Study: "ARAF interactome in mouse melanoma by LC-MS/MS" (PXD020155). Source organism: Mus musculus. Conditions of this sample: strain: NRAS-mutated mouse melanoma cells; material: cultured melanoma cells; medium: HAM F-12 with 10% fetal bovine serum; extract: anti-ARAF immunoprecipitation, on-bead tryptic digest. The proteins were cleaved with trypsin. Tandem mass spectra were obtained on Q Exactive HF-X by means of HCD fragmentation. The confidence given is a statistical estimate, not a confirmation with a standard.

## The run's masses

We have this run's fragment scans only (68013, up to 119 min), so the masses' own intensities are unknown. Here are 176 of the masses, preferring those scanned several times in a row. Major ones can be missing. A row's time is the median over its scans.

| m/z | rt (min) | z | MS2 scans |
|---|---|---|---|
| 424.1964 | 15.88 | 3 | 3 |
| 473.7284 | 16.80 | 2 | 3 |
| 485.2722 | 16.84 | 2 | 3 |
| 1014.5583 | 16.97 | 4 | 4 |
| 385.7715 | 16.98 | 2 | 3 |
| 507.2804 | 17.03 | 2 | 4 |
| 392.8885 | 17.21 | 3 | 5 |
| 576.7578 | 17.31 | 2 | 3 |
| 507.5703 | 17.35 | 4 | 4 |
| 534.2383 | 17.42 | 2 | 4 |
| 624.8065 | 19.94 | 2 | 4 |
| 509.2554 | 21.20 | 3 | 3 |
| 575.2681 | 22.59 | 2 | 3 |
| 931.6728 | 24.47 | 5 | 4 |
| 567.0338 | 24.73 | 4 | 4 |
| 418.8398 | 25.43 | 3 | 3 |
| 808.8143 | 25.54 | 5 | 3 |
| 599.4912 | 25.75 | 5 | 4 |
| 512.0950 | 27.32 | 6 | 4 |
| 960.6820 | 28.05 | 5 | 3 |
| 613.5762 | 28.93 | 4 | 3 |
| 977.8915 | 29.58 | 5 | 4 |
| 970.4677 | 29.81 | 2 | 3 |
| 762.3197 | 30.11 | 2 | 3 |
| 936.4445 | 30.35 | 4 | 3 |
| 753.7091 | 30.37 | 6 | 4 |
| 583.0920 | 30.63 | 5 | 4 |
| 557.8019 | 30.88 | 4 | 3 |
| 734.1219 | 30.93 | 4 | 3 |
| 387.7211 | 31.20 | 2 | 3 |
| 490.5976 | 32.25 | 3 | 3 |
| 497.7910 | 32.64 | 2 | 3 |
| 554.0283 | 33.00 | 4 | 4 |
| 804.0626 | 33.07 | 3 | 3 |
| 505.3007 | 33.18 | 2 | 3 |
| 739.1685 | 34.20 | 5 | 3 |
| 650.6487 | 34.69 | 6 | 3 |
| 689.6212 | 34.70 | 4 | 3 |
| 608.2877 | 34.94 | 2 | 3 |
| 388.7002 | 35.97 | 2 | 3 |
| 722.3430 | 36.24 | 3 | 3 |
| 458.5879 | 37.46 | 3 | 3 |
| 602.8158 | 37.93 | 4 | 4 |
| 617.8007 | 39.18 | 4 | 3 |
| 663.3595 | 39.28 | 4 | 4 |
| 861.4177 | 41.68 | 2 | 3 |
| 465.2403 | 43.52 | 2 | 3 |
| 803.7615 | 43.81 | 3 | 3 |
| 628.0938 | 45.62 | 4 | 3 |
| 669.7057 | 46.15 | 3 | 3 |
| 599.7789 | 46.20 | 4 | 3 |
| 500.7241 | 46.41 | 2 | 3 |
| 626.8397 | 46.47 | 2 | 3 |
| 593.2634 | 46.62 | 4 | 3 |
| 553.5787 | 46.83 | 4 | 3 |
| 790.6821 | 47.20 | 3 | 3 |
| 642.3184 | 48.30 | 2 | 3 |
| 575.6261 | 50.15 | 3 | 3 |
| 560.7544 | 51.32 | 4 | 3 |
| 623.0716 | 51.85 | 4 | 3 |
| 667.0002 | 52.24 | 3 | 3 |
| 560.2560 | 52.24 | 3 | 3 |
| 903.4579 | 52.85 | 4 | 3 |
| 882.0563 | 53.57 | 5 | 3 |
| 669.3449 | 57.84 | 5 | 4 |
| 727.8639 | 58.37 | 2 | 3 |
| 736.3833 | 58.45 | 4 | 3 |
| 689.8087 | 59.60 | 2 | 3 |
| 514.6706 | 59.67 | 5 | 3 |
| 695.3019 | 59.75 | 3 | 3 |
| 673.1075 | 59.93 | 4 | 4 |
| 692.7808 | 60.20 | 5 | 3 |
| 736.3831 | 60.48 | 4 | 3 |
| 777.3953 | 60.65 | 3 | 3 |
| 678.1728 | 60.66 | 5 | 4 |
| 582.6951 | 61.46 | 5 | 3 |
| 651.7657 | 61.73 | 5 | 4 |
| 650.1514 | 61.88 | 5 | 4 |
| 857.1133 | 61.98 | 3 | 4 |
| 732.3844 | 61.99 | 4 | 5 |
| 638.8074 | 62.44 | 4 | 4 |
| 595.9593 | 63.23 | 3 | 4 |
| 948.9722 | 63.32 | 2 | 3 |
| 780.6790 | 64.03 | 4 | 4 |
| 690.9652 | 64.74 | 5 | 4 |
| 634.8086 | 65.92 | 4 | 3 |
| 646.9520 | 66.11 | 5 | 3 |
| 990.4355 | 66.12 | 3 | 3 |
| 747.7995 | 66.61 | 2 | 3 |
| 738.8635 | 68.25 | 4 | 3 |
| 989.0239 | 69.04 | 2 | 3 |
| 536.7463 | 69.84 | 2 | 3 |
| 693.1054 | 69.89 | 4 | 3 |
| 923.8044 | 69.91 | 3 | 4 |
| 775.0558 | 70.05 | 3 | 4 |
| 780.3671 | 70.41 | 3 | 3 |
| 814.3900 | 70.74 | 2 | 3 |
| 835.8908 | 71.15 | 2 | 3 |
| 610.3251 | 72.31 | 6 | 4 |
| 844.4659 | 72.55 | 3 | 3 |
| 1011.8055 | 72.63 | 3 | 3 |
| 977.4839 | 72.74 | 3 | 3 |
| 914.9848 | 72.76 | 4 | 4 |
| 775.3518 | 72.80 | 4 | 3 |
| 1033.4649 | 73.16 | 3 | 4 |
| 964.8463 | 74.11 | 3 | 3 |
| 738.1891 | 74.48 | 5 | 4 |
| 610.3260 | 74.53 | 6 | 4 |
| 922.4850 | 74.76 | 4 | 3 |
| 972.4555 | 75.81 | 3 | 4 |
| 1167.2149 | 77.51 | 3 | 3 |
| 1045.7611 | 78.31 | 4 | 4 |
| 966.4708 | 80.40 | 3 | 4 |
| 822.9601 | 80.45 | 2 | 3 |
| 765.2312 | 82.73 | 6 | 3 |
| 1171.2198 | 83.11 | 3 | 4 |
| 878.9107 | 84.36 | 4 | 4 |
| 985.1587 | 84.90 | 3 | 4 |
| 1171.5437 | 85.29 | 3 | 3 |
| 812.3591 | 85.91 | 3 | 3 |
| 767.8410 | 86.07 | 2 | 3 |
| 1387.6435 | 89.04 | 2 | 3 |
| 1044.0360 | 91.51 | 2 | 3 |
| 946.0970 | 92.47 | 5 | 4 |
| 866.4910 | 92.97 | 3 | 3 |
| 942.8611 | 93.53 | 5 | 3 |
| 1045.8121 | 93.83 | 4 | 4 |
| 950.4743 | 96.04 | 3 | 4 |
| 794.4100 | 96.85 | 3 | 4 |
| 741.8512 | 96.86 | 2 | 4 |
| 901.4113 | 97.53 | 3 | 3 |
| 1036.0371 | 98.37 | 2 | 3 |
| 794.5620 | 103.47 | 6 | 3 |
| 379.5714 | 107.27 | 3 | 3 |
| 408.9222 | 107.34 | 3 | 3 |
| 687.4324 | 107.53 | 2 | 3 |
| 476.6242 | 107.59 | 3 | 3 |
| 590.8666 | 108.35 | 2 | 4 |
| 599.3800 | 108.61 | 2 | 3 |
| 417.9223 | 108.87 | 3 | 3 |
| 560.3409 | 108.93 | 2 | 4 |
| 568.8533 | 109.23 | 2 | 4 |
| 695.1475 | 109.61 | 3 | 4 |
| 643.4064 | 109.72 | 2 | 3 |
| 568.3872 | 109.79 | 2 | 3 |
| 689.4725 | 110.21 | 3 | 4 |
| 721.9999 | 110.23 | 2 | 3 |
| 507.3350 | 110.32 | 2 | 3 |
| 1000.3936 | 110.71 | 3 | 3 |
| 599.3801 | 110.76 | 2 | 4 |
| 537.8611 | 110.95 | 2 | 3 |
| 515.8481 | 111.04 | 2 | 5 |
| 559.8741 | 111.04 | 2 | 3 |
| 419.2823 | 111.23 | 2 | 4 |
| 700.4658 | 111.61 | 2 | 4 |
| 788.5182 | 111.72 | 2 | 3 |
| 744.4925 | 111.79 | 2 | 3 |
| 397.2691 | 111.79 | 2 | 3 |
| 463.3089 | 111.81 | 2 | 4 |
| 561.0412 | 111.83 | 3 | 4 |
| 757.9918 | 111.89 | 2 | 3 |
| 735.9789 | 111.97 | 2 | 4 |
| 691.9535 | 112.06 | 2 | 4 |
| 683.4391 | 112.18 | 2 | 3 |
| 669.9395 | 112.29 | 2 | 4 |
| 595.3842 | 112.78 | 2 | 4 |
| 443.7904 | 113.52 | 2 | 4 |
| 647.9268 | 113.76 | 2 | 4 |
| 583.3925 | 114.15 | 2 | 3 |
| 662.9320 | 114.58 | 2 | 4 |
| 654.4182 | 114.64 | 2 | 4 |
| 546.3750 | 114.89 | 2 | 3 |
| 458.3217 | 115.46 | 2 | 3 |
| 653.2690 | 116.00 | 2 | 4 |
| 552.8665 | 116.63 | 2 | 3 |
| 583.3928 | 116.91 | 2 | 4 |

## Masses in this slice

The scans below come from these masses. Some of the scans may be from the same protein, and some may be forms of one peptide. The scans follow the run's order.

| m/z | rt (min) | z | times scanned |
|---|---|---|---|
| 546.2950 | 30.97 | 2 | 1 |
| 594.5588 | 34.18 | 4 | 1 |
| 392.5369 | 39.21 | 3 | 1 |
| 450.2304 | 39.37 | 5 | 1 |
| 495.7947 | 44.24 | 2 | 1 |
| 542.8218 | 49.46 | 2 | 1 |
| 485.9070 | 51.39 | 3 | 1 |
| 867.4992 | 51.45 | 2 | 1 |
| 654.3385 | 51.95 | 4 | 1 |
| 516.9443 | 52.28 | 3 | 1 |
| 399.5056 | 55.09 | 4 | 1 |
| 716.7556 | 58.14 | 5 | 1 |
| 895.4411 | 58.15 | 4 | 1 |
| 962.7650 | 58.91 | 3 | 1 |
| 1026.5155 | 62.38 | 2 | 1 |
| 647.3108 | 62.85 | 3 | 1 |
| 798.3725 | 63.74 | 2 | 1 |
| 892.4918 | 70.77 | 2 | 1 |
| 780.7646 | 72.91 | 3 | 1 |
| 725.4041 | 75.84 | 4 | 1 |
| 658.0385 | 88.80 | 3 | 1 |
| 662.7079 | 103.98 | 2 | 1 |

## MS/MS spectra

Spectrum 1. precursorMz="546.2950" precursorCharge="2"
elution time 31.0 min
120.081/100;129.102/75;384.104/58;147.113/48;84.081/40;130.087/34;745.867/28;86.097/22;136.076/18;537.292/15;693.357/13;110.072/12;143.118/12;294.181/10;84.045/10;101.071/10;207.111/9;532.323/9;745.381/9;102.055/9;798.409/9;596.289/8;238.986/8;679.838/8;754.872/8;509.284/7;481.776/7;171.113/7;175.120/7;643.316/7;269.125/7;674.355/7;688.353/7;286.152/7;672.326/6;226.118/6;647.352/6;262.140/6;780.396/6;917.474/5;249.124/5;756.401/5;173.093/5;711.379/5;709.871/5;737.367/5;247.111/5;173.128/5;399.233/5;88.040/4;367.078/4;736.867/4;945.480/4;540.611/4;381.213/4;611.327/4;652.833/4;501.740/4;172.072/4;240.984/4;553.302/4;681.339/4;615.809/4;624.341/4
Peptide: ERIPGASSFK
Confidence: 0.99
Source protein: Protein PML (Pml, Q60953)
Annotation: 120.081 [F immonium]; 129.102 [y1-H2O]; 147.113 [y1]; 84.081 [K-NH3 immonium]; 130.087 [y1-NH3]; 86.097 [L/I immonium]; 537.292 [precursor-H2O²⁺]; 693.357 [y7]; 294.181 [y2]; 84.045 [E-H2O immonium]; 102.055 [a1]; 798.409 [b8]; 481.776 [y9²⁺]; 269.125 [b2-NH3]; 286.152 [b2]; 226.118 [PGA internal]; 780.396 [b8-H2O]; 711.379 [b7]; 399.233 [b3]; 945.480 [b9]; 381.213 [y3]; 624.341 [b6]

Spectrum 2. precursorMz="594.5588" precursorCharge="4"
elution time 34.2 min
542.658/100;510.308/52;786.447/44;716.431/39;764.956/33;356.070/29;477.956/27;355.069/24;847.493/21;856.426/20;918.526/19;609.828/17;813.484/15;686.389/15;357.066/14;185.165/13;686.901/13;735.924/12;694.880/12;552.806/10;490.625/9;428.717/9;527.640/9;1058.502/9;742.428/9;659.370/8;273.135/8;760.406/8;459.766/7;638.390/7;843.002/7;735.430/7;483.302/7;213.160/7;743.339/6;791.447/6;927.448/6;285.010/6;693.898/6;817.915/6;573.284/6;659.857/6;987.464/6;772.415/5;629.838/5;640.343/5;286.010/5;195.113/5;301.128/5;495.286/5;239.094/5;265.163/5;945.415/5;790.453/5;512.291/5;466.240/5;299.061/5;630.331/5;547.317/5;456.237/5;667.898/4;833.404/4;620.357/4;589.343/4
Peptide: LNRQQTDMAVNWAGGLHHAKK
Confidence: 0.99
Source protein: Histone deacetylase 2 (Hdac2, P70288)
Annotation: 847.493 [y8]; 856.426 [b7]; 918.526 [y9]; 609.828 [y11²⁺]; 694.880 [y13²⁺]; 552.806 [y10²⁺]; 428.717 [b7²⁺]; 1058.502 [b9]; 760.406 [y14²⁺]; 459.766 [y9²⁺]; 483.302 [y4]; 817.915 [y15²⁺]; 987.464 [b8]; 512.291 [b4]; 620.357 [y5]

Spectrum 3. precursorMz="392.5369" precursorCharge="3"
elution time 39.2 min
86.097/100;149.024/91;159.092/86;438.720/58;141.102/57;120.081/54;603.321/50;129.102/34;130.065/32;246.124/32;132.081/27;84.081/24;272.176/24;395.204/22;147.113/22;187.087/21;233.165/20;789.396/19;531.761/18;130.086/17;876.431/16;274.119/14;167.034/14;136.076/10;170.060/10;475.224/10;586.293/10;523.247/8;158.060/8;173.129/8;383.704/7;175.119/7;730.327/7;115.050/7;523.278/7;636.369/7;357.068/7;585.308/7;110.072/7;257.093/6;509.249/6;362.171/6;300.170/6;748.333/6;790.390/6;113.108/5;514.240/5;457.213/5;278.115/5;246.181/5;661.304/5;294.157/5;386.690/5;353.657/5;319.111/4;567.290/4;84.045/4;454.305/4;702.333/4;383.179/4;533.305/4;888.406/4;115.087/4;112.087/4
Peptide: LWSWGRNEK
Confidence: 0.99
Source protein: Protein RCC2 (Rcc2, Q8BK67)
Annotation: 86.097 [L/I immonium]; 159.092 [W immonium]; 438.720 [y7²⁺]; 603.321 [y5]; 129.102 [y1-H2O]; 246.124 [WS-CO internal]; 84.081 [K-NH3 immonium]; 272.176 [a2]; 395.204 [y6²⁺]; 147.113 [y1]; 187.087 [y3-NH3²⁺]; 789.396 [y6]; 531.761 [y8²⁺]; 130.086 [y1-NH3]; 876.431 [y7]; 274.119 [WS internal]; 586.293 [y5-NH3]; 523.247 [y8-NH3²⁺]; 585.308 [y5-H2O]; 300.170 [b2]; 457.213 [GRNE internal]; 386.690 [y6-NH3²⁺]; 84.045 [E-H2O immonium]; 112.087 [R-NH3 immonium]

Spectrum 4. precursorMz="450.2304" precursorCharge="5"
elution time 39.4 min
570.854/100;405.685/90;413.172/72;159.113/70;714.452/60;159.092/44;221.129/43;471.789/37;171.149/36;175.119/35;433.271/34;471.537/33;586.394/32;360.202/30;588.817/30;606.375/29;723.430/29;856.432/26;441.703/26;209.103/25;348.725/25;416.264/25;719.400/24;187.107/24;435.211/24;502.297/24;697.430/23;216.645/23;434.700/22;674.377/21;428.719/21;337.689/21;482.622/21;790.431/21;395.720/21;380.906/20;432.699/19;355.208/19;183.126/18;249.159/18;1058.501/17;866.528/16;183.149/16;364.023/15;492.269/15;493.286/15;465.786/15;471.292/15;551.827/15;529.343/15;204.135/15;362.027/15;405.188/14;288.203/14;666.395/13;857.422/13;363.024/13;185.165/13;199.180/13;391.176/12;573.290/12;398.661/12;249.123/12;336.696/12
Relative to scan 2, this peptide measures about 128.09 Da lighter. The peaks in common include scan 2's b7, b7²⁺ and b9. Shifted by that mass, divided by the ion's charge: scan 2's y4 to 355.208 (y3 here), y5 to 492.269 (y4 here), y8 to 719.400 (y7 here), y9 to 790.431 (y8 here), y9²⁺ to 395.720 (y8²⁺ here).
Peptide: LNRQQTDMAVNWAGGLHHAK
Confidence: 0.90
Source protein: Histone deacetylase 2 (Hdac2, P70288)
Annotation: 159.092 [W immonium]; 360.202 [y7²⁺]; 856.432 [b7]; 719.400 [y7]; 428.719 [b7²⁺]; 790.431 [y8]; 395.720 [y8²⁺]; 355.208 [y3]; 1058.501 [b9]; 492.269 [y4]

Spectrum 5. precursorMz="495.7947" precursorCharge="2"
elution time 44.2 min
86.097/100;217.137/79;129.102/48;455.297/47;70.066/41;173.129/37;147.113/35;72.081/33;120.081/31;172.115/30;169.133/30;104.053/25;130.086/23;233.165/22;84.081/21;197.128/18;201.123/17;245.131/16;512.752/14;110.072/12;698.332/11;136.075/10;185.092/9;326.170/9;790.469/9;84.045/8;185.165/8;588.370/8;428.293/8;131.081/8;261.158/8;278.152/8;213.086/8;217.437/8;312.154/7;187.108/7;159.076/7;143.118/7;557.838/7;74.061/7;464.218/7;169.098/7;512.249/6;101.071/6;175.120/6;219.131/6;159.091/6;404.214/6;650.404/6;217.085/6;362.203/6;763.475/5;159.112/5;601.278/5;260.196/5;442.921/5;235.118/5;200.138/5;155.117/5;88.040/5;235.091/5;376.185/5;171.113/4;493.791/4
Peptide: LSTTSLQLK
Confidence: 0.99
Source protein: DNA-directed RNA polymerase I subunit RPA43 (Polr1f, Q78WZ7)
Annotation: 86.097 [L/I immonium]; 129.102 [y1-H2O]; 173.129 [a2]; 147.113 [y1]; 130.086 [y1-NH3]; 84.081 [K-NH3 immonium]; 201.123 [b2]; 790.469 [y7]; 84.045 [Q-NH3 immonium]; 588.370 [y5]; 74.061 [T immonium]; 101.071 [Q immonium]; 260.196 [y2]

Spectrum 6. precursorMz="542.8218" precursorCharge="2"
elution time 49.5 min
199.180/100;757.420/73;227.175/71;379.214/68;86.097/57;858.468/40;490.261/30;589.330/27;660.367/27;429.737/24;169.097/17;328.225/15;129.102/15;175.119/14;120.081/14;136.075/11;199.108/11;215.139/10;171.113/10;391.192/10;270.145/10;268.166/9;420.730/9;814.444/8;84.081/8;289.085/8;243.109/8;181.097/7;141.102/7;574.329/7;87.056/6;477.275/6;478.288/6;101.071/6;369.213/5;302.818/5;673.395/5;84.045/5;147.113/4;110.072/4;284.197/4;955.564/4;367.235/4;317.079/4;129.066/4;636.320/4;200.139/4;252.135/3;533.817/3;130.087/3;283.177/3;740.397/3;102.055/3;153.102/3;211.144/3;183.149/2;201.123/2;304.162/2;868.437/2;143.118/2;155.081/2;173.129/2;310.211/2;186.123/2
Peptide: LITPAVVSER
Confidence: 0.99
Source protein: Small ribosomal subunit protein eS25 (Rps25, P62852)
Annotation: 199.180 [a2]; 757.420 [y7]; 227.175 [b2]; 379.214 [y7²⁺]; 86.097 [L/I immonium]; 858.468 [y8]; 490.261 [y4]; 589.330 [y5]; 660.367 [y6]; 429.737 [y8²⁺]; 169.097 [PA internal]; 328.225 [b3]; 175.119 [y1]; 199.108 [TP internal]; 215.139 [IT internal]; 171.113 [AV internal]; 391.192 [y3]; 270.145 [TPA internal]; 268.166 [PAV internal]; 420.730 [y8-H2O²⁺]; 181.097 [TP-H2O internal]; 141.102 [PA-CO internal]; 477.275 [y9-H2O²⁺]; 369.213 [TPAV internal]; 84.045 [E-H2O immonium]; 367.235 [PAVV internal]; 252.135 [TPA-H2O internal]; 533.817 [precursor-H2O²⁺]; 740.397 [y7-NH3]; 102.055 [E immonium]; 304.162 [y2]; 143.118 [AV-CO internal]; 310.211 [b3-H2O]

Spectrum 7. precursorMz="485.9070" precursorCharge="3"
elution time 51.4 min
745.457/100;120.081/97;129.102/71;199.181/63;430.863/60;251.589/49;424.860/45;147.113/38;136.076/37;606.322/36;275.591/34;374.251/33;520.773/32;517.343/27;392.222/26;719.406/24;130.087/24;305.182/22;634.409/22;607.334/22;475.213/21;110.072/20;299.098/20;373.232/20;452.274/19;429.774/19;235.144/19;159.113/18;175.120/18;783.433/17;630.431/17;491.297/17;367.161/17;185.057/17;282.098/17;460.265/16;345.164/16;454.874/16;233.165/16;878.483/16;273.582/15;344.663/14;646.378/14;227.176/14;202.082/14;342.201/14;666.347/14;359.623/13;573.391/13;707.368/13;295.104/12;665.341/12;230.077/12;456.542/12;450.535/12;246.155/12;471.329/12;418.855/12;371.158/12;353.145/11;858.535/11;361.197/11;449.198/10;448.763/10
Peptide: DNSVSSFLDSTRK
Confidence: 0.99
Source protein: Protein PML (Pml, Q60953)
Annotation: 120.081 [F immonium]; 129.102 [y1-H2O]; 147.113 [y1]; 606.322 [y5]; 520.773 [y9²⁺]; 719.406 [y6]; 130.087 [y1-NH3]; 299.098 [b3-H2O]; 491.297 [y4]; 202.082 [a2]; 230.077 [b2]
Probably mixed in: LIDLTKIR, 2+, precursor 486.32. Ions: 175.120 [y1]; 227.176 [b2]; 342.201 [b3]; 517.343 [y4]; 630.431 [y5]; 745.457 [y6]

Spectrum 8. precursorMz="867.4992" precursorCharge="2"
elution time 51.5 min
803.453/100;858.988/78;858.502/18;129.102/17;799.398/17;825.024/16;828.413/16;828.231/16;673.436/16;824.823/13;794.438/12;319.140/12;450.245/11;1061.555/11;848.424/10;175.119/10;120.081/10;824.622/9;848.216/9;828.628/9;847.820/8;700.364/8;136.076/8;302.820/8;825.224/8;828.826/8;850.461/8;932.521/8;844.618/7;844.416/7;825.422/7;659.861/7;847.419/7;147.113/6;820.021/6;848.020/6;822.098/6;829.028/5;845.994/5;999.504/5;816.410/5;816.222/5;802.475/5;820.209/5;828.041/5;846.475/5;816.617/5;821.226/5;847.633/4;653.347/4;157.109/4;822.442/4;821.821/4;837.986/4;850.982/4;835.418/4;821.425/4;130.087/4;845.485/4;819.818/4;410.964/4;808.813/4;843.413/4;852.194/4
Peptide: RISGLIYEETRGVLK
Confidence: 0.90
Source protein: Histone H4 (H4c1, P62806)
Annotation: 858.988 [precursor-NH3²⁺]; 858.502 [precursor-H2O²⁺]; 129.102 [y1-H2O]; 673.436 [y6]; 794.438 [b14²⁺]; 1061.555 [b9]; 136.076 [Y immonium]; 932.521 [b8]; 659.861 [b11²⁺]; 147.113 [y1]; 802.475 [y7]; 130.087 [y1-NH3]

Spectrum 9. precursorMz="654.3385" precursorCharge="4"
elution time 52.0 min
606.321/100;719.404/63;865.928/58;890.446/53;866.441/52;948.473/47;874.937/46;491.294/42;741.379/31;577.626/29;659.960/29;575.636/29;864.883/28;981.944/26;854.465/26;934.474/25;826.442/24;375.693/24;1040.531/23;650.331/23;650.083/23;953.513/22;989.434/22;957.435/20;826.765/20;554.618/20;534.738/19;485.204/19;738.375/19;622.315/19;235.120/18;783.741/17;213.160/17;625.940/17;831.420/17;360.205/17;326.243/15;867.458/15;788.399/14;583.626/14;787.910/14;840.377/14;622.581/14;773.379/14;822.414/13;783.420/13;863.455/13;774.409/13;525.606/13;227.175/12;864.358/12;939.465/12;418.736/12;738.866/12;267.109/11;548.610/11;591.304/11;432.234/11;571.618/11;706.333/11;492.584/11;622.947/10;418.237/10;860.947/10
Relative to scan 7, this peptide measures about 1158.63 Da heavier. The peaks in common include scan 7's y4, y5 and y6.
Peptide: HEARPLADLRDNSVSSFLDSTRK
Confidence: 0.99
Source protein: Protein PML (Pml, Q60953)
Annotation: 606.321 [y5]; 719.404 [y6]; 865.928 [b16-H2O²⁺]; 890.446 [b8]; 948.473 [b17²⁺]; 874.937 [b16²⁺]; 491.294 [y4]; 575.636 [y15³⁺]; 826.442 [y22³⁺]; 1040.531 [y9]; 650.331 [precursor-NH3⁴⁺ 13C]; 650.083 [precursor-NH3⁴⁺]; 953.513 [y8]; 554.618 [b15³⁺]; 738.375 [b13²⁺]; 831.420 [b15²⁺]; 360.205 [y6²⁺]; 583.626 [b16³⁺]; 787.910 [b14²⁺]; 822.414 [b15-H2O²⁺]; 783.420 [y21³⁺]; 525.606 [b14³⁺]; 939.465 [b17-H2O²⁺]; 267.109 [b2]; 591.304 [b5]; 492.584 [b13³⁺]

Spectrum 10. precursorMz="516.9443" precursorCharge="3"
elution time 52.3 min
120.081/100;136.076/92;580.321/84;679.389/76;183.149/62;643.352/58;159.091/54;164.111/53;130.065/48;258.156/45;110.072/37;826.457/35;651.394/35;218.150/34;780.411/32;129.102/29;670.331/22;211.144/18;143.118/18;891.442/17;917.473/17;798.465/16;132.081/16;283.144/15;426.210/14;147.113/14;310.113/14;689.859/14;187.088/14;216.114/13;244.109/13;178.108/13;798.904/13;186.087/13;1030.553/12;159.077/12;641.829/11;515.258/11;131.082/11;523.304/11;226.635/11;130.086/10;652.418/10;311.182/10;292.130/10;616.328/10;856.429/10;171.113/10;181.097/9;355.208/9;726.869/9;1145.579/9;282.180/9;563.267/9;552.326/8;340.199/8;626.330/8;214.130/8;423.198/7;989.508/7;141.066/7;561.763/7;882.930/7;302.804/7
Peptide: AVFGGWTRGEVIEK
Confidence: 0.60
Source protein: Patatin-like phospholipase domain-containing protein 6 (Pnpla6, Q3TRM4), if the peptide is right
Annotation: 120.081 [F immonium]; 159.091 [W immonium]; 129.102 [y1-H2O]; 143.118 [a2]; 147.113 [y1]; 689.859 [y12²⁺]; 130.086 [y1-NH3]; 616.328 [y11²⁺]; 171.113 [b2]

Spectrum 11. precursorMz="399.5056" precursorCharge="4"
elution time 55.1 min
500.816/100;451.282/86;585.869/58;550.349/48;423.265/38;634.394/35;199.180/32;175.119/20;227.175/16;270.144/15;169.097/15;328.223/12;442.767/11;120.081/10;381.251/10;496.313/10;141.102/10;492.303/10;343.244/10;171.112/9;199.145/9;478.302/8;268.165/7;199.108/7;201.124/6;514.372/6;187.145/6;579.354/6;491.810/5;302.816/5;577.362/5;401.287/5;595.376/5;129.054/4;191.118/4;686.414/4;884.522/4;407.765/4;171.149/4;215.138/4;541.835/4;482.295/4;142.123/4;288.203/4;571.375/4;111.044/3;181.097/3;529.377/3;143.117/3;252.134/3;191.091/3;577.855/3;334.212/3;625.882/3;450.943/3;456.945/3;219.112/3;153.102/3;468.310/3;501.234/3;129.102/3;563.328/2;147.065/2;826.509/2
Against scan 6, this peptide measures about 510.36 Da heavier. Recurring here: that scan's b2, b3 and y1. Moved by the same mass, divided by the ion's charge: that scan's y7²⁺ to 634.394 (y11²⁺ here).
Peptide: LITPAVVSERLKIR
Confidence: 0.99
Source protein: Small ribosomal subunit protein eS25 (Rps25, P62852)
Annotation: 500.816 [y8²⁺]; 451.282 [y7²⁺]; 585.869 [y10²⁺]; 550.349 [y9²⁺]; 423.265 [y11³⁺]; 634.394 [y11²⁺]; 199.180 [a2]; 175.119 [y1]; 227.175 [b2]; 270.144 [TPA internal]; 169.097 [PA internal]; 328.223 [b3]; 442.767 [y7-NH3²⁺]; 496.313 [b5]; 141.102 [PA-CO internal]; 492.303 [y8-NH3²⁺]; 343.244 [y5²⁺]; 171.112 [AV internal]; 199.145 [VV internal]; 478.302 [b5-H2O]; 268.165 [PAV internal]; 199.108 [TP internal]; 187.145 [IT-CO internal]; 491.810 [y8-H2O²⁺]; 595.376 [b6]; 884.522 [y7-NH3]; 407.765 [y6²⁺]; 171.149 [VV-CO internal]; 215.138 [IT internal]; 541.835 [y9-NH3²⁺]; 288.203 [y2]; 181.097 [TP-H2O internal]; 529.377 [y4]; 143.117 [AV-CO internal]; 252.134 [TPA-H2O internal]; 334.212 [y8³⁺]; 625.882 [y11-NH3²⁺]; 456.945 [y12³⁺]

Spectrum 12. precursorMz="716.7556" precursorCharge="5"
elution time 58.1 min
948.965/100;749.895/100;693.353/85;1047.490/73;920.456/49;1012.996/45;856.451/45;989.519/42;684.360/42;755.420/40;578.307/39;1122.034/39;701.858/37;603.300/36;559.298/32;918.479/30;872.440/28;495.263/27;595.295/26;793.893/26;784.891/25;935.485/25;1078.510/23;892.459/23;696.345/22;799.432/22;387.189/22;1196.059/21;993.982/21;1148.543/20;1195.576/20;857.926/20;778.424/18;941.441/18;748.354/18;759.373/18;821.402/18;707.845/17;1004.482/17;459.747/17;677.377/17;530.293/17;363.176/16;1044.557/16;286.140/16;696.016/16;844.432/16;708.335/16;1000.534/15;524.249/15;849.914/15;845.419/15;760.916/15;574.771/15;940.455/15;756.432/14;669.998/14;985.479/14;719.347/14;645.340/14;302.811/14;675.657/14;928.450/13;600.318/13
Peptide: TVPGAHPVPVYAFSMQGPTYREEASQTVGSMKR with an M+1 precursor
Confidence: 0.90
Source protein: Protein PML (Pml, Q60953)
Annotation: 948.965 [y17²⁺]; 920.456 [y16²⁺]; 1012.996 [y18²⁺]; 578.307 [y5]; 1122.034 [y20²⁺]; 559.298 [PGAHPV internal]; 1078.510 [y19²⁺]; 696.345 [y32⁵⁺]; 1195.576 [y21²⁺]; 778.424 [y7]; 748.354 [y20³⁺]; 821.402 [y14²⁺]; 1004.482 [y18-NH3²⁺]; 677.377 [y6]; 363.176 [PGAH internal]; 940.455 [y17-NH3²⁺]; 719.347 [y19³⁺]; 675.657 [y18³⁺]

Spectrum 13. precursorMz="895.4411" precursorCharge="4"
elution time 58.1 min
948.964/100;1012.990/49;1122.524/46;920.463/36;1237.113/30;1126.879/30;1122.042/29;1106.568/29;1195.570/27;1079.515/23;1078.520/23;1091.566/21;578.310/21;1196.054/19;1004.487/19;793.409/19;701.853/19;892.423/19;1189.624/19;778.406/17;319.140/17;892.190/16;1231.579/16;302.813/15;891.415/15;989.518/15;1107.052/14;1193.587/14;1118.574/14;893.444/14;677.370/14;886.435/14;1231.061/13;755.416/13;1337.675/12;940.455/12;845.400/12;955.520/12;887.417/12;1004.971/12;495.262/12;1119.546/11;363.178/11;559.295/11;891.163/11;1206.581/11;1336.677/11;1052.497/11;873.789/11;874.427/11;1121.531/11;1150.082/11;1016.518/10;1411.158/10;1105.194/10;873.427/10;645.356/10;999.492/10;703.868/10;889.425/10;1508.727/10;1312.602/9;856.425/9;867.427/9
Peptide: TVPGAHPVPVYAFSMQGPTYREEASQTVGSMKR
Confidence: 0.90
Source protein: Protein PML (Pml, Q60953)
Annotation: 948.964 [y17²⁺]; 1012.990 [y18²⁺]; 920.463 [y16²⁺]; 1126.879 [y31³⁺]; 1122.042 [y20²⁺]; 1195.570 [y21²⁺]; 1078.520 [y19²⁺]; 578.310 [y5]; 1004.487 [y18-NH3²⁺]; 1189.624 [b12]; 1193.587 [y11]; 677.370 [y6]; 1231.061 [y22²⁺]; 940.455 [y17-NH3²⁺]; 955.520 [b10]; 363.178 [PGAH internal]; 559.295 [PGAHPV internal]; 1508.727 [y27²⁺]; 1312.602 [y23²⁺]

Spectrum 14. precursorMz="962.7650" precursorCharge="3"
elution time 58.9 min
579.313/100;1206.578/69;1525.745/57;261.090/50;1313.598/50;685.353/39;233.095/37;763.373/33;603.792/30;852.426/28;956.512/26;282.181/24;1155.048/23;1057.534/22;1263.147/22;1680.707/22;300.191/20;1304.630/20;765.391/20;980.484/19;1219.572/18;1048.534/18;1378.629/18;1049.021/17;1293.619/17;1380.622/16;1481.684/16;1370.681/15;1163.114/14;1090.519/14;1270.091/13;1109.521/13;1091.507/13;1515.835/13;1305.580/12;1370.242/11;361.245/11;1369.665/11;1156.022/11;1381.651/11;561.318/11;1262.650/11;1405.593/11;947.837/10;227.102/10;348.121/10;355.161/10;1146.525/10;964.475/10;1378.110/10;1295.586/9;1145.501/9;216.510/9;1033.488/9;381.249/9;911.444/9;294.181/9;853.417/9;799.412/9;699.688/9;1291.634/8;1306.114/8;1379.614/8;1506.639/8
Peptide: MESTEENEDRLATSSPEQSWPSTFK
Confidence: 0.99
Source protein: Protein PML (Pml, Q60953)
Annotation: 579.313 [y5]; 1206.578 [y10]; 261.090 [b2]; 1313.598 [y23²⁺]; 233.095 [a2]; 603.792 [y10²⁺]; 852.426 [y7]; 1155.048 [y20²⁺]; 1680.707 [b15]; 765.391 [y6]; 980.484 [y8]; 1219.572 [y21²⁺]; 1293.619 [y11]; 1380.622 [y12]; 1481.684 [y13]; 1090.519 [y19²⁺]; 1270.091 [y22²⁺]; 1109.521 [y9]; 1091.507 [y9-H2O]; 1405.593 [b12]; 227.102 [PE internal]; 348.121 [b3]; 355.161 [PEQ internal]; 1146.525 [y20-NH3²⁺]; 1378.110 [y24²⁺]; 1033.488 [y18²⁺]; 911.444 [y16²⁺]; 294.181 [y2]; 1506.639 [b13]

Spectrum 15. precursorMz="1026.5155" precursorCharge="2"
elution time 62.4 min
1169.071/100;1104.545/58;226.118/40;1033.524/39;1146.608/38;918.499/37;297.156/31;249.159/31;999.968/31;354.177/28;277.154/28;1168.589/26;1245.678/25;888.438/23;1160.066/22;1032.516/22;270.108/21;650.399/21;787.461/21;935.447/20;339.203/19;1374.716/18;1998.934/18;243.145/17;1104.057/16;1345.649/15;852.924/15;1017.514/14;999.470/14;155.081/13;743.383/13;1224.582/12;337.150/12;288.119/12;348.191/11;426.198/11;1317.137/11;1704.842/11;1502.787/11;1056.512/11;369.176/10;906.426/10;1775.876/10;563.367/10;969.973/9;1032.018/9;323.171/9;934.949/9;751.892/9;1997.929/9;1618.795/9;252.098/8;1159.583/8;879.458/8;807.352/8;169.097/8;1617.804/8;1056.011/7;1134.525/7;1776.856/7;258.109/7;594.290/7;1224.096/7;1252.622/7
Peptide: LYASDQEVLDMHSFLRK
Confidence: 0.99
Source protein: Protein PML (Pml, Q60953)
Annotation: 1033.524 [y8]; 1146.608 [y9]; 918.499 [y7]; 249.159 [a2]; 277.154 [b2]; 1245.678 [y10]; 888.438 [y15²⁺]; 650.399 [y5]; 787.461 [y6]; 1374.716 [y11]; 852.924 [y14²⁺]; 1017.514 [precursor-H2O²⁺]; 743.383 [y12-NH3²⁺]; 348.191 [b3]; 1704.842 [y14]; 1502.787 [y12]; 906.426 [b8]; 1775.876 [y15]; 563.367 [y4]; 969.973 [y16²⁺]; 751.892 [y12²⁺]; 1618.795 [y13 13C]; 807.352 [b7]; 1617.804 [y13]; 1134.525 [b10]

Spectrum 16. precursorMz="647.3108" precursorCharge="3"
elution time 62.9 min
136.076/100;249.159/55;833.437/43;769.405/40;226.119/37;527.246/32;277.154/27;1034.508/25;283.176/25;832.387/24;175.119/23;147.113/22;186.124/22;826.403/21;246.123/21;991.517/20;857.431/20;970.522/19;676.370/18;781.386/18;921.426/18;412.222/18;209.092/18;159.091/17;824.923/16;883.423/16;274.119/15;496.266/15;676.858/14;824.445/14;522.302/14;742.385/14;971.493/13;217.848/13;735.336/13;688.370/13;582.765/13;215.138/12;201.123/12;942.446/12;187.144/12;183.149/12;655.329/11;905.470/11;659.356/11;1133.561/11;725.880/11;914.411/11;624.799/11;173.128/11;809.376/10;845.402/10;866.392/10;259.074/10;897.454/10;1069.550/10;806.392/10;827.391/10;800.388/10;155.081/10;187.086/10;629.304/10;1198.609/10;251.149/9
Compared with scan 15, this peptide measures about 112.11 Da lighter. Recurring here: scan 15's b2. Shifted by that mass, divided by the ion's charge: scan 15's y7 to 806.392 (y6 here), y8 to 921.426 (y7 here), y9 to 1034.508 (y8 here), y10 to 1133.561 (y9 here), y15²⁺ to 832.387 (y14²⁺ here).
Peptide: LYASDQEVLDM(ox)HSFLR
Confidence: 0.99
Source protein: Protein PML (Pml, Q60953)
Annotation: 136.076 [Y immonium]; 249.159 [a2]; 277.154 [b2]; 1034.508 [y8]; 832.387 [y14²⁺]; 175.119 [y1]; 921.426 [y7]; 883.423 [b15²⁺]; 522.302 [y4]; 659.356 [y5]; 1133.561 [y9]; 806.392 [y6]; 800.388 [y14-CH4SO²⁺]

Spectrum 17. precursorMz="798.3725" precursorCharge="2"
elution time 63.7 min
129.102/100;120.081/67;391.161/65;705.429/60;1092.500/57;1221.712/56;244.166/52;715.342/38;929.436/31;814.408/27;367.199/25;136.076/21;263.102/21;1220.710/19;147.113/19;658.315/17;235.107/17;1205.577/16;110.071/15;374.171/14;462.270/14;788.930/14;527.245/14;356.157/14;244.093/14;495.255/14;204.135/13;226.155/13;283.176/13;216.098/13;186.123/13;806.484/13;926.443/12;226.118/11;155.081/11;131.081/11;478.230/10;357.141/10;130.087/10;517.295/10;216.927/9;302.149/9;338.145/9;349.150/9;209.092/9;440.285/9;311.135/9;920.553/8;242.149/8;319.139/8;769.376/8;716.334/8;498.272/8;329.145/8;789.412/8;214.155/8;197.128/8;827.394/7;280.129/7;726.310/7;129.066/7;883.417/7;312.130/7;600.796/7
Peptide: FDQIYDVGYQYGK
Confidence: 0.99
Source protein: Patatin-like phospholipase domain-containing protein 6 (Pnpla6, Q3TRM4)
Annotation: 129.102 [y1-H2O]; 120.081 [F immonium]; 391.161 [b3]; 1092.500 [y9]; 715.342 [y6]; 929.436 [y8]; 814.408 [y7]; 367.199 [y3]; 136.076 [Y immonium]; 263.102 [b2]; 147.113 [y1]; 658.315 [y5]; 235.107 [a2]; 1205.577 [y10]; 244.093 [DQ internal]; 495.255 [y4]; 204.135 [y2]; 216.098 [DQ-CO internal]; 186.123 [y2-H2O]; 478.230 [y4-NH3]; 130.087 [y1-NH3]; 349.150 [GYQ internal]; 242.149 [QI internal]; 214.155 [QI-CO internal]

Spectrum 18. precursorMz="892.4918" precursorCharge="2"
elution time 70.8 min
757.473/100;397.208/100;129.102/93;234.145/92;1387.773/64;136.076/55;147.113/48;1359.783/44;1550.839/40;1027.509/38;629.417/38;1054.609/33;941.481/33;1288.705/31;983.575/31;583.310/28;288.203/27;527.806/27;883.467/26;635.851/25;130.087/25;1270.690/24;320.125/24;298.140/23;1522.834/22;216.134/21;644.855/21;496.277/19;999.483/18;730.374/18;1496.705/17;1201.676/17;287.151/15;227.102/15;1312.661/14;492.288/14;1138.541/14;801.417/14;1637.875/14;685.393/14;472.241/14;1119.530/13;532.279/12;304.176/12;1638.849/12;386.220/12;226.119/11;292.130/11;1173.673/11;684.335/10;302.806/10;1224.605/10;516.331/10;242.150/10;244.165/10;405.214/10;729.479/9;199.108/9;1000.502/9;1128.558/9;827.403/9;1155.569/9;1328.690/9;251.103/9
Peptide: FRVLIQPEAFSVYSK
Confidence: 0.99
Source protein: Protein PML (Pml, Q60953)
Annotation: 757.473 [b6]; 397.208 [y3]; 129.102 [y1-H2O]; 234.145 [y2]; 1387.773 [b12]; 136.076 [Y immonium]; 147.113 [y1]; 1359.783 [a12]; 1550.839 [b13]; 1027.509 [y9]; 629.417 [b5]; 1054.609 [b9]; 1288.705 [b11]; 983.575 [b8]; 583.310 [y5]; 527.806 [b9²⁺]; 635.851 [b11-H2O²⁺]; 130.087 [y1-NH3]; 1270.690 [b11-H2O]; 298.140 [PEA internal]; 1522.834 [a13]; 216.134 [y2-H2O]; 644.855 [b11²⁺]; 496.277 [y4]; 730.374 [y6]; 1201.676 [b10]; 287.151 [b2-NH3]; 227.102 [PE internal]; 492.288 [b8²⁺]; 1138.541 [y10-NH3]; 801.417 [y7]; 1637.875 [b14]; 685.393 [b12-H2O²⁺]; 304.176 [b2]; 386.220 [b3-NH3]; 226.119 [QP internal]; 1173.673 [a10]; 516.331 [b4]; 242.150 [IQ internal]; 405.214 [AFSV internal]; 729.479 [a6]; 199.108 [PE-CO internal]; 1155.569 [y10]; 251.103 [YS internal]

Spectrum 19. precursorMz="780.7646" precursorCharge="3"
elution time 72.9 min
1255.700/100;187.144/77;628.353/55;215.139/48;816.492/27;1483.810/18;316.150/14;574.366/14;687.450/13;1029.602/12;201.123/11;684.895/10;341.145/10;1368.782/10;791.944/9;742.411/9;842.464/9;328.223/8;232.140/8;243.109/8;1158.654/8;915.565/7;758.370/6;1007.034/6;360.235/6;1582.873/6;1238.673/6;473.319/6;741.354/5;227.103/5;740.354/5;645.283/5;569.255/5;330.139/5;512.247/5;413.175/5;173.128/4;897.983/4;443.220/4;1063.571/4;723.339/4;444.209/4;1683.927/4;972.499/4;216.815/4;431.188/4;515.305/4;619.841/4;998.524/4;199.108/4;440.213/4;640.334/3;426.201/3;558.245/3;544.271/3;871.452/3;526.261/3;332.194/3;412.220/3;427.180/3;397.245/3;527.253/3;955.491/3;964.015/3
Peptide: TILSNQTVDIPENVEITLKGR
Confidence: 0.99
Source protein: Large ribosomal subunit protein uL6 (Rpl9, P51410)
Annotation: 1255.700 [y11]; 187.144 [a2]; 628.353 [y11²⁺]; 215.139 [b2]; 816.492 [y7]; 1483.810 [y13]; 316.150 [TVD internal]; 574.366 [y5]; 687.450 [y6]; 1029.602 [y9]; 201.123 [LS internal]; 684.895 [y12²⁺]; 341.145 [PEN internal]; 1368.782 [y12]; 791.944 [y14²⁺]; 742.411 [y13²⁺]; 842.464 [y15²⁺]; 328.223 [b3]; 232.140 [y2]; 243.109 [NQ internal]; 1158.654 [y10]; 915.565 [y8]; 1007.034 [y18²⁺]; 360.235 [y3]; 1582.873 [y14]; 1238.673 [y11-NH3]; 473.319 [y4]; 227.103 [PE internal]; 569.255 [PENVE internal]; 330.139 [SNQ internal]; 173.128 [LS-CO internal]; 897.983 [y16-NH3²⁺]; 1063.571 [y19²⁺]; 444.209 [QTVD internal]; 1683.927 [y15]; 972.499 [b9]; 431.188 [SNQT internal]; 515.305 [y9²⁺]; 619.841 [y11-NH3²⁺]; 998.524 [y18-NH3²⁺]; 199.108 [PE-CO internal]; 440.213 [PENV internal]; 640.334 [b6-NH3]; 397.245 [b4-H2O]

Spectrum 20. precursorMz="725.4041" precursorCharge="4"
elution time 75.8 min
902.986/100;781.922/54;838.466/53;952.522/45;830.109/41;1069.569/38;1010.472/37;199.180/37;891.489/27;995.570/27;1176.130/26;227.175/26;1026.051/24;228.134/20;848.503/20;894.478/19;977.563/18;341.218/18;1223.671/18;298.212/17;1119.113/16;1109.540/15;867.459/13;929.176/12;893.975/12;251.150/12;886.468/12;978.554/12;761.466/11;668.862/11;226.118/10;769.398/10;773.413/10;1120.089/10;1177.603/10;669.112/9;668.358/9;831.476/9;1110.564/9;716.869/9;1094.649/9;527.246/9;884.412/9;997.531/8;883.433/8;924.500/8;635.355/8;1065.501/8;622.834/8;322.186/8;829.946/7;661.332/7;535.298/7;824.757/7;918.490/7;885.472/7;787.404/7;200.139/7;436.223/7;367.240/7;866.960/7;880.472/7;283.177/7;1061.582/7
Peptide: LLALHNVSFVELLNAYRTNRQEGLK
Confidence: 0.99
Source protein: Protein PML (Pml, Q60953)
Annotation: 902.986 [y15²⁺]; 781.922 [y13²⁺]; 838.466 [y14²⁺]; 952.522 [y16²⁺]; 830.109 [y21³⁺]; 1069.569 [y18²⁺]; 199.180 [a2]; 891.489 [y23³⁺]; 995.570 [b9]; 1176.130 [y20²⁺]; 227.175 [b2]; 1026.051 [y17²⁺]; 228.134 [LN internal]; 848.503 [b8]; 894.478 [y15-NH3²⁺]; 977.563 [b17²⁺]; 341.218 [LLN internal]; 1223.671 [b11]; 298.212 [b3]; 1119.113 [y19²⁺]; 929.176 [y24³⁺]; 893.975 [y15-H2O²⁺]; 251.150 [LH internal]; 978.554 [b9-NH3]; 761.466 [b7]; 668.862 [y23⁴⁺]; 773.413 [y13-NH3²⁺]; 669.112 [y23⁴⁺ 13C]; 668.358 [y11²⁺]; 831.476 [b8-NH3]; 716.869 [y12-NH3²⁺]; 1094.649 [b10]; 635.355 [y16³⁺]; 322.186 [ALH internal]; 829.946 [y14-NH3²⁺]; 200.139 [LN-CO internal]; 880.472 [b23³⁺]

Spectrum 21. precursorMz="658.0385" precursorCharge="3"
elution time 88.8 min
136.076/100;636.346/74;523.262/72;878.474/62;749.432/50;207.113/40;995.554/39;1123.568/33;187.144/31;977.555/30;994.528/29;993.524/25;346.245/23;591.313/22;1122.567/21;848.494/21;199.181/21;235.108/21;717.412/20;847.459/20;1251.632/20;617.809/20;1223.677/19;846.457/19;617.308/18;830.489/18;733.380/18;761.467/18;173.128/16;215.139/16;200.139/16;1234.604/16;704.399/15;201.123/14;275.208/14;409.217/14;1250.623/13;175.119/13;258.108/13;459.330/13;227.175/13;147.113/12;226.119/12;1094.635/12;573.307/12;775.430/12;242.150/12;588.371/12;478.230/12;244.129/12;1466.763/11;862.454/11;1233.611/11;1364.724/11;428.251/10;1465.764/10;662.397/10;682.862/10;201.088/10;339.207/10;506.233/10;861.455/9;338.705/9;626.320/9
Against scan 20, this peptide measures about 926.49 Da lighter. Shared peaks include scan 20's b2, b7, b8, b10 and b11.
Peptide: LLALHNVSFVELLNAYR
Confidence: 0.99
Source protein: Protein PML (Pml, Q60953)
Annotation: 136.076 [Y immonium]; 636.346 [y5]; 523.262 [y4]; 878.474 [y7]; 749.432 [y6]; 207.113 [SF-CO internal]; 848.494 [b8]; 199.181 [a2]; 235.108 [SF internal]; 1223.677 [b11]; 830.489 [b8-H2O]; 761.467 [b7]; 409.217 [y3]; 175.119 [y1]; 227.175 [b2]; 1094.635 [b10]; 662.397 [b6]; 506.233 [y4-NH3]

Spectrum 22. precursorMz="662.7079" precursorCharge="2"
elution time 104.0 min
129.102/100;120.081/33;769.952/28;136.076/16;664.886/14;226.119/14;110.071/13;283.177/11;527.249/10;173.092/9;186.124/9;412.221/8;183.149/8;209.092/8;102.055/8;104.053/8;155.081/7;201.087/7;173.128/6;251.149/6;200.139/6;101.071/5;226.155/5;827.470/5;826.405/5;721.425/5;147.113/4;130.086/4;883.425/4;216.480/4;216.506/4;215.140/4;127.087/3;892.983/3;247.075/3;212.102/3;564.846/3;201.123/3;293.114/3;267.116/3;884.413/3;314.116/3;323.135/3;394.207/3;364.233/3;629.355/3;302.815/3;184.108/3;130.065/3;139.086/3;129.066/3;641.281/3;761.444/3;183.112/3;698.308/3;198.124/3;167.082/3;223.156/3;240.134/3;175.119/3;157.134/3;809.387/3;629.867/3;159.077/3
Peptide: no reliable match

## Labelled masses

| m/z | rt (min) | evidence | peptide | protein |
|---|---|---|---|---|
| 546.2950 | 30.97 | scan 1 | ERIPGASSFK | Pml |
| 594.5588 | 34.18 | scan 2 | LNRQQTDMAVNWAGGLHHAKK | Hdac2 |
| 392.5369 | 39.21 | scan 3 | LWSWGRNEK | Rcc2 |
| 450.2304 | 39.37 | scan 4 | LNRQQTDMAVNWAGGLHHAK | Hdac2 |
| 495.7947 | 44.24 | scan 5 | LSTTSLQLK | Polr1f |
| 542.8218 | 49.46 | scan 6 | LITPAVVSER | Rps25 |
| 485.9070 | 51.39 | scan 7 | DNSVSSFLDSTRK | Pml |
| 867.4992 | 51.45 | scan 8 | RISGLIYEETRGVLK | H4c1 |
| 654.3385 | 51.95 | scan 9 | HEARPLADLRDNSVSSFLDSTRK | Pml |
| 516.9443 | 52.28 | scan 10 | AVFGGWTRGEVIEK (uncertain) | Pnpla6, if the peptide is right |
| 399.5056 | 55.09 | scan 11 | LITPAVVSERLKIR | Rps25 |
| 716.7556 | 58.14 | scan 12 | TVPGAHPVPVYAFSMQGPTYREEASQTVGSMKR with an M+1 precursor | Pml |
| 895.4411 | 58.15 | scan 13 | TVPGAHPVPVYAFSMQGPTYREEASQTVGSMKR | Pml |
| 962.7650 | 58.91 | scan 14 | MESTEENEDRLATSSPEQSWPSTFK | Pml |
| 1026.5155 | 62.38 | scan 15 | LYASDQEVLDMHSFLRK | Pml |
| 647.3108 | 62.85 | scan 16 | LYASDQEVLDM(ox)HSFLR | Pml |
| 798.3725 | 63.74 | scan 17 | FDQIYDVGYQYGK | Pnpla6 |
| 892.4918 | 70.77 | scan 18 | FRVLIQPEAFSVYSK | Pml |
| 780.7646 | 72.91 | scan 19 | TILSNQTVDIPENVEITLKGR | Rpl9 |
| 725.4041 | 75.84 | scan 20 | LLALHNVSFVELLNAYRTNRQEGLK | Pml |
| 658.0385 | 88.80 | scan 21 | LLALHNVSFVELLNAYR | Pml |
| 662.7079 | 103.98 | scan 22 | unassigned | - |

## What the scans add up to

- Scans 1, 7, 9, 12, 13, 14, 15, 16, 18, 20 and 21: 10 peptides of Protein PML (Pml, Q60953). These scans cover residues 166-188, 342-358, 455-487, 501-525, 646-660, 725-734 and 806-830 of its 885 residues.
- Scans 2 and 4: 2 peptides of Histone deacetylase 2 (Hdac2, P70288). These scans cover residues 125-145 of its 488 residues.
- Scans 6 and 11: 2 peptides of Small ribosomal subunit protein eS25 (Rps25, P62852). These scans cover residues 67-80 of its 125 residues.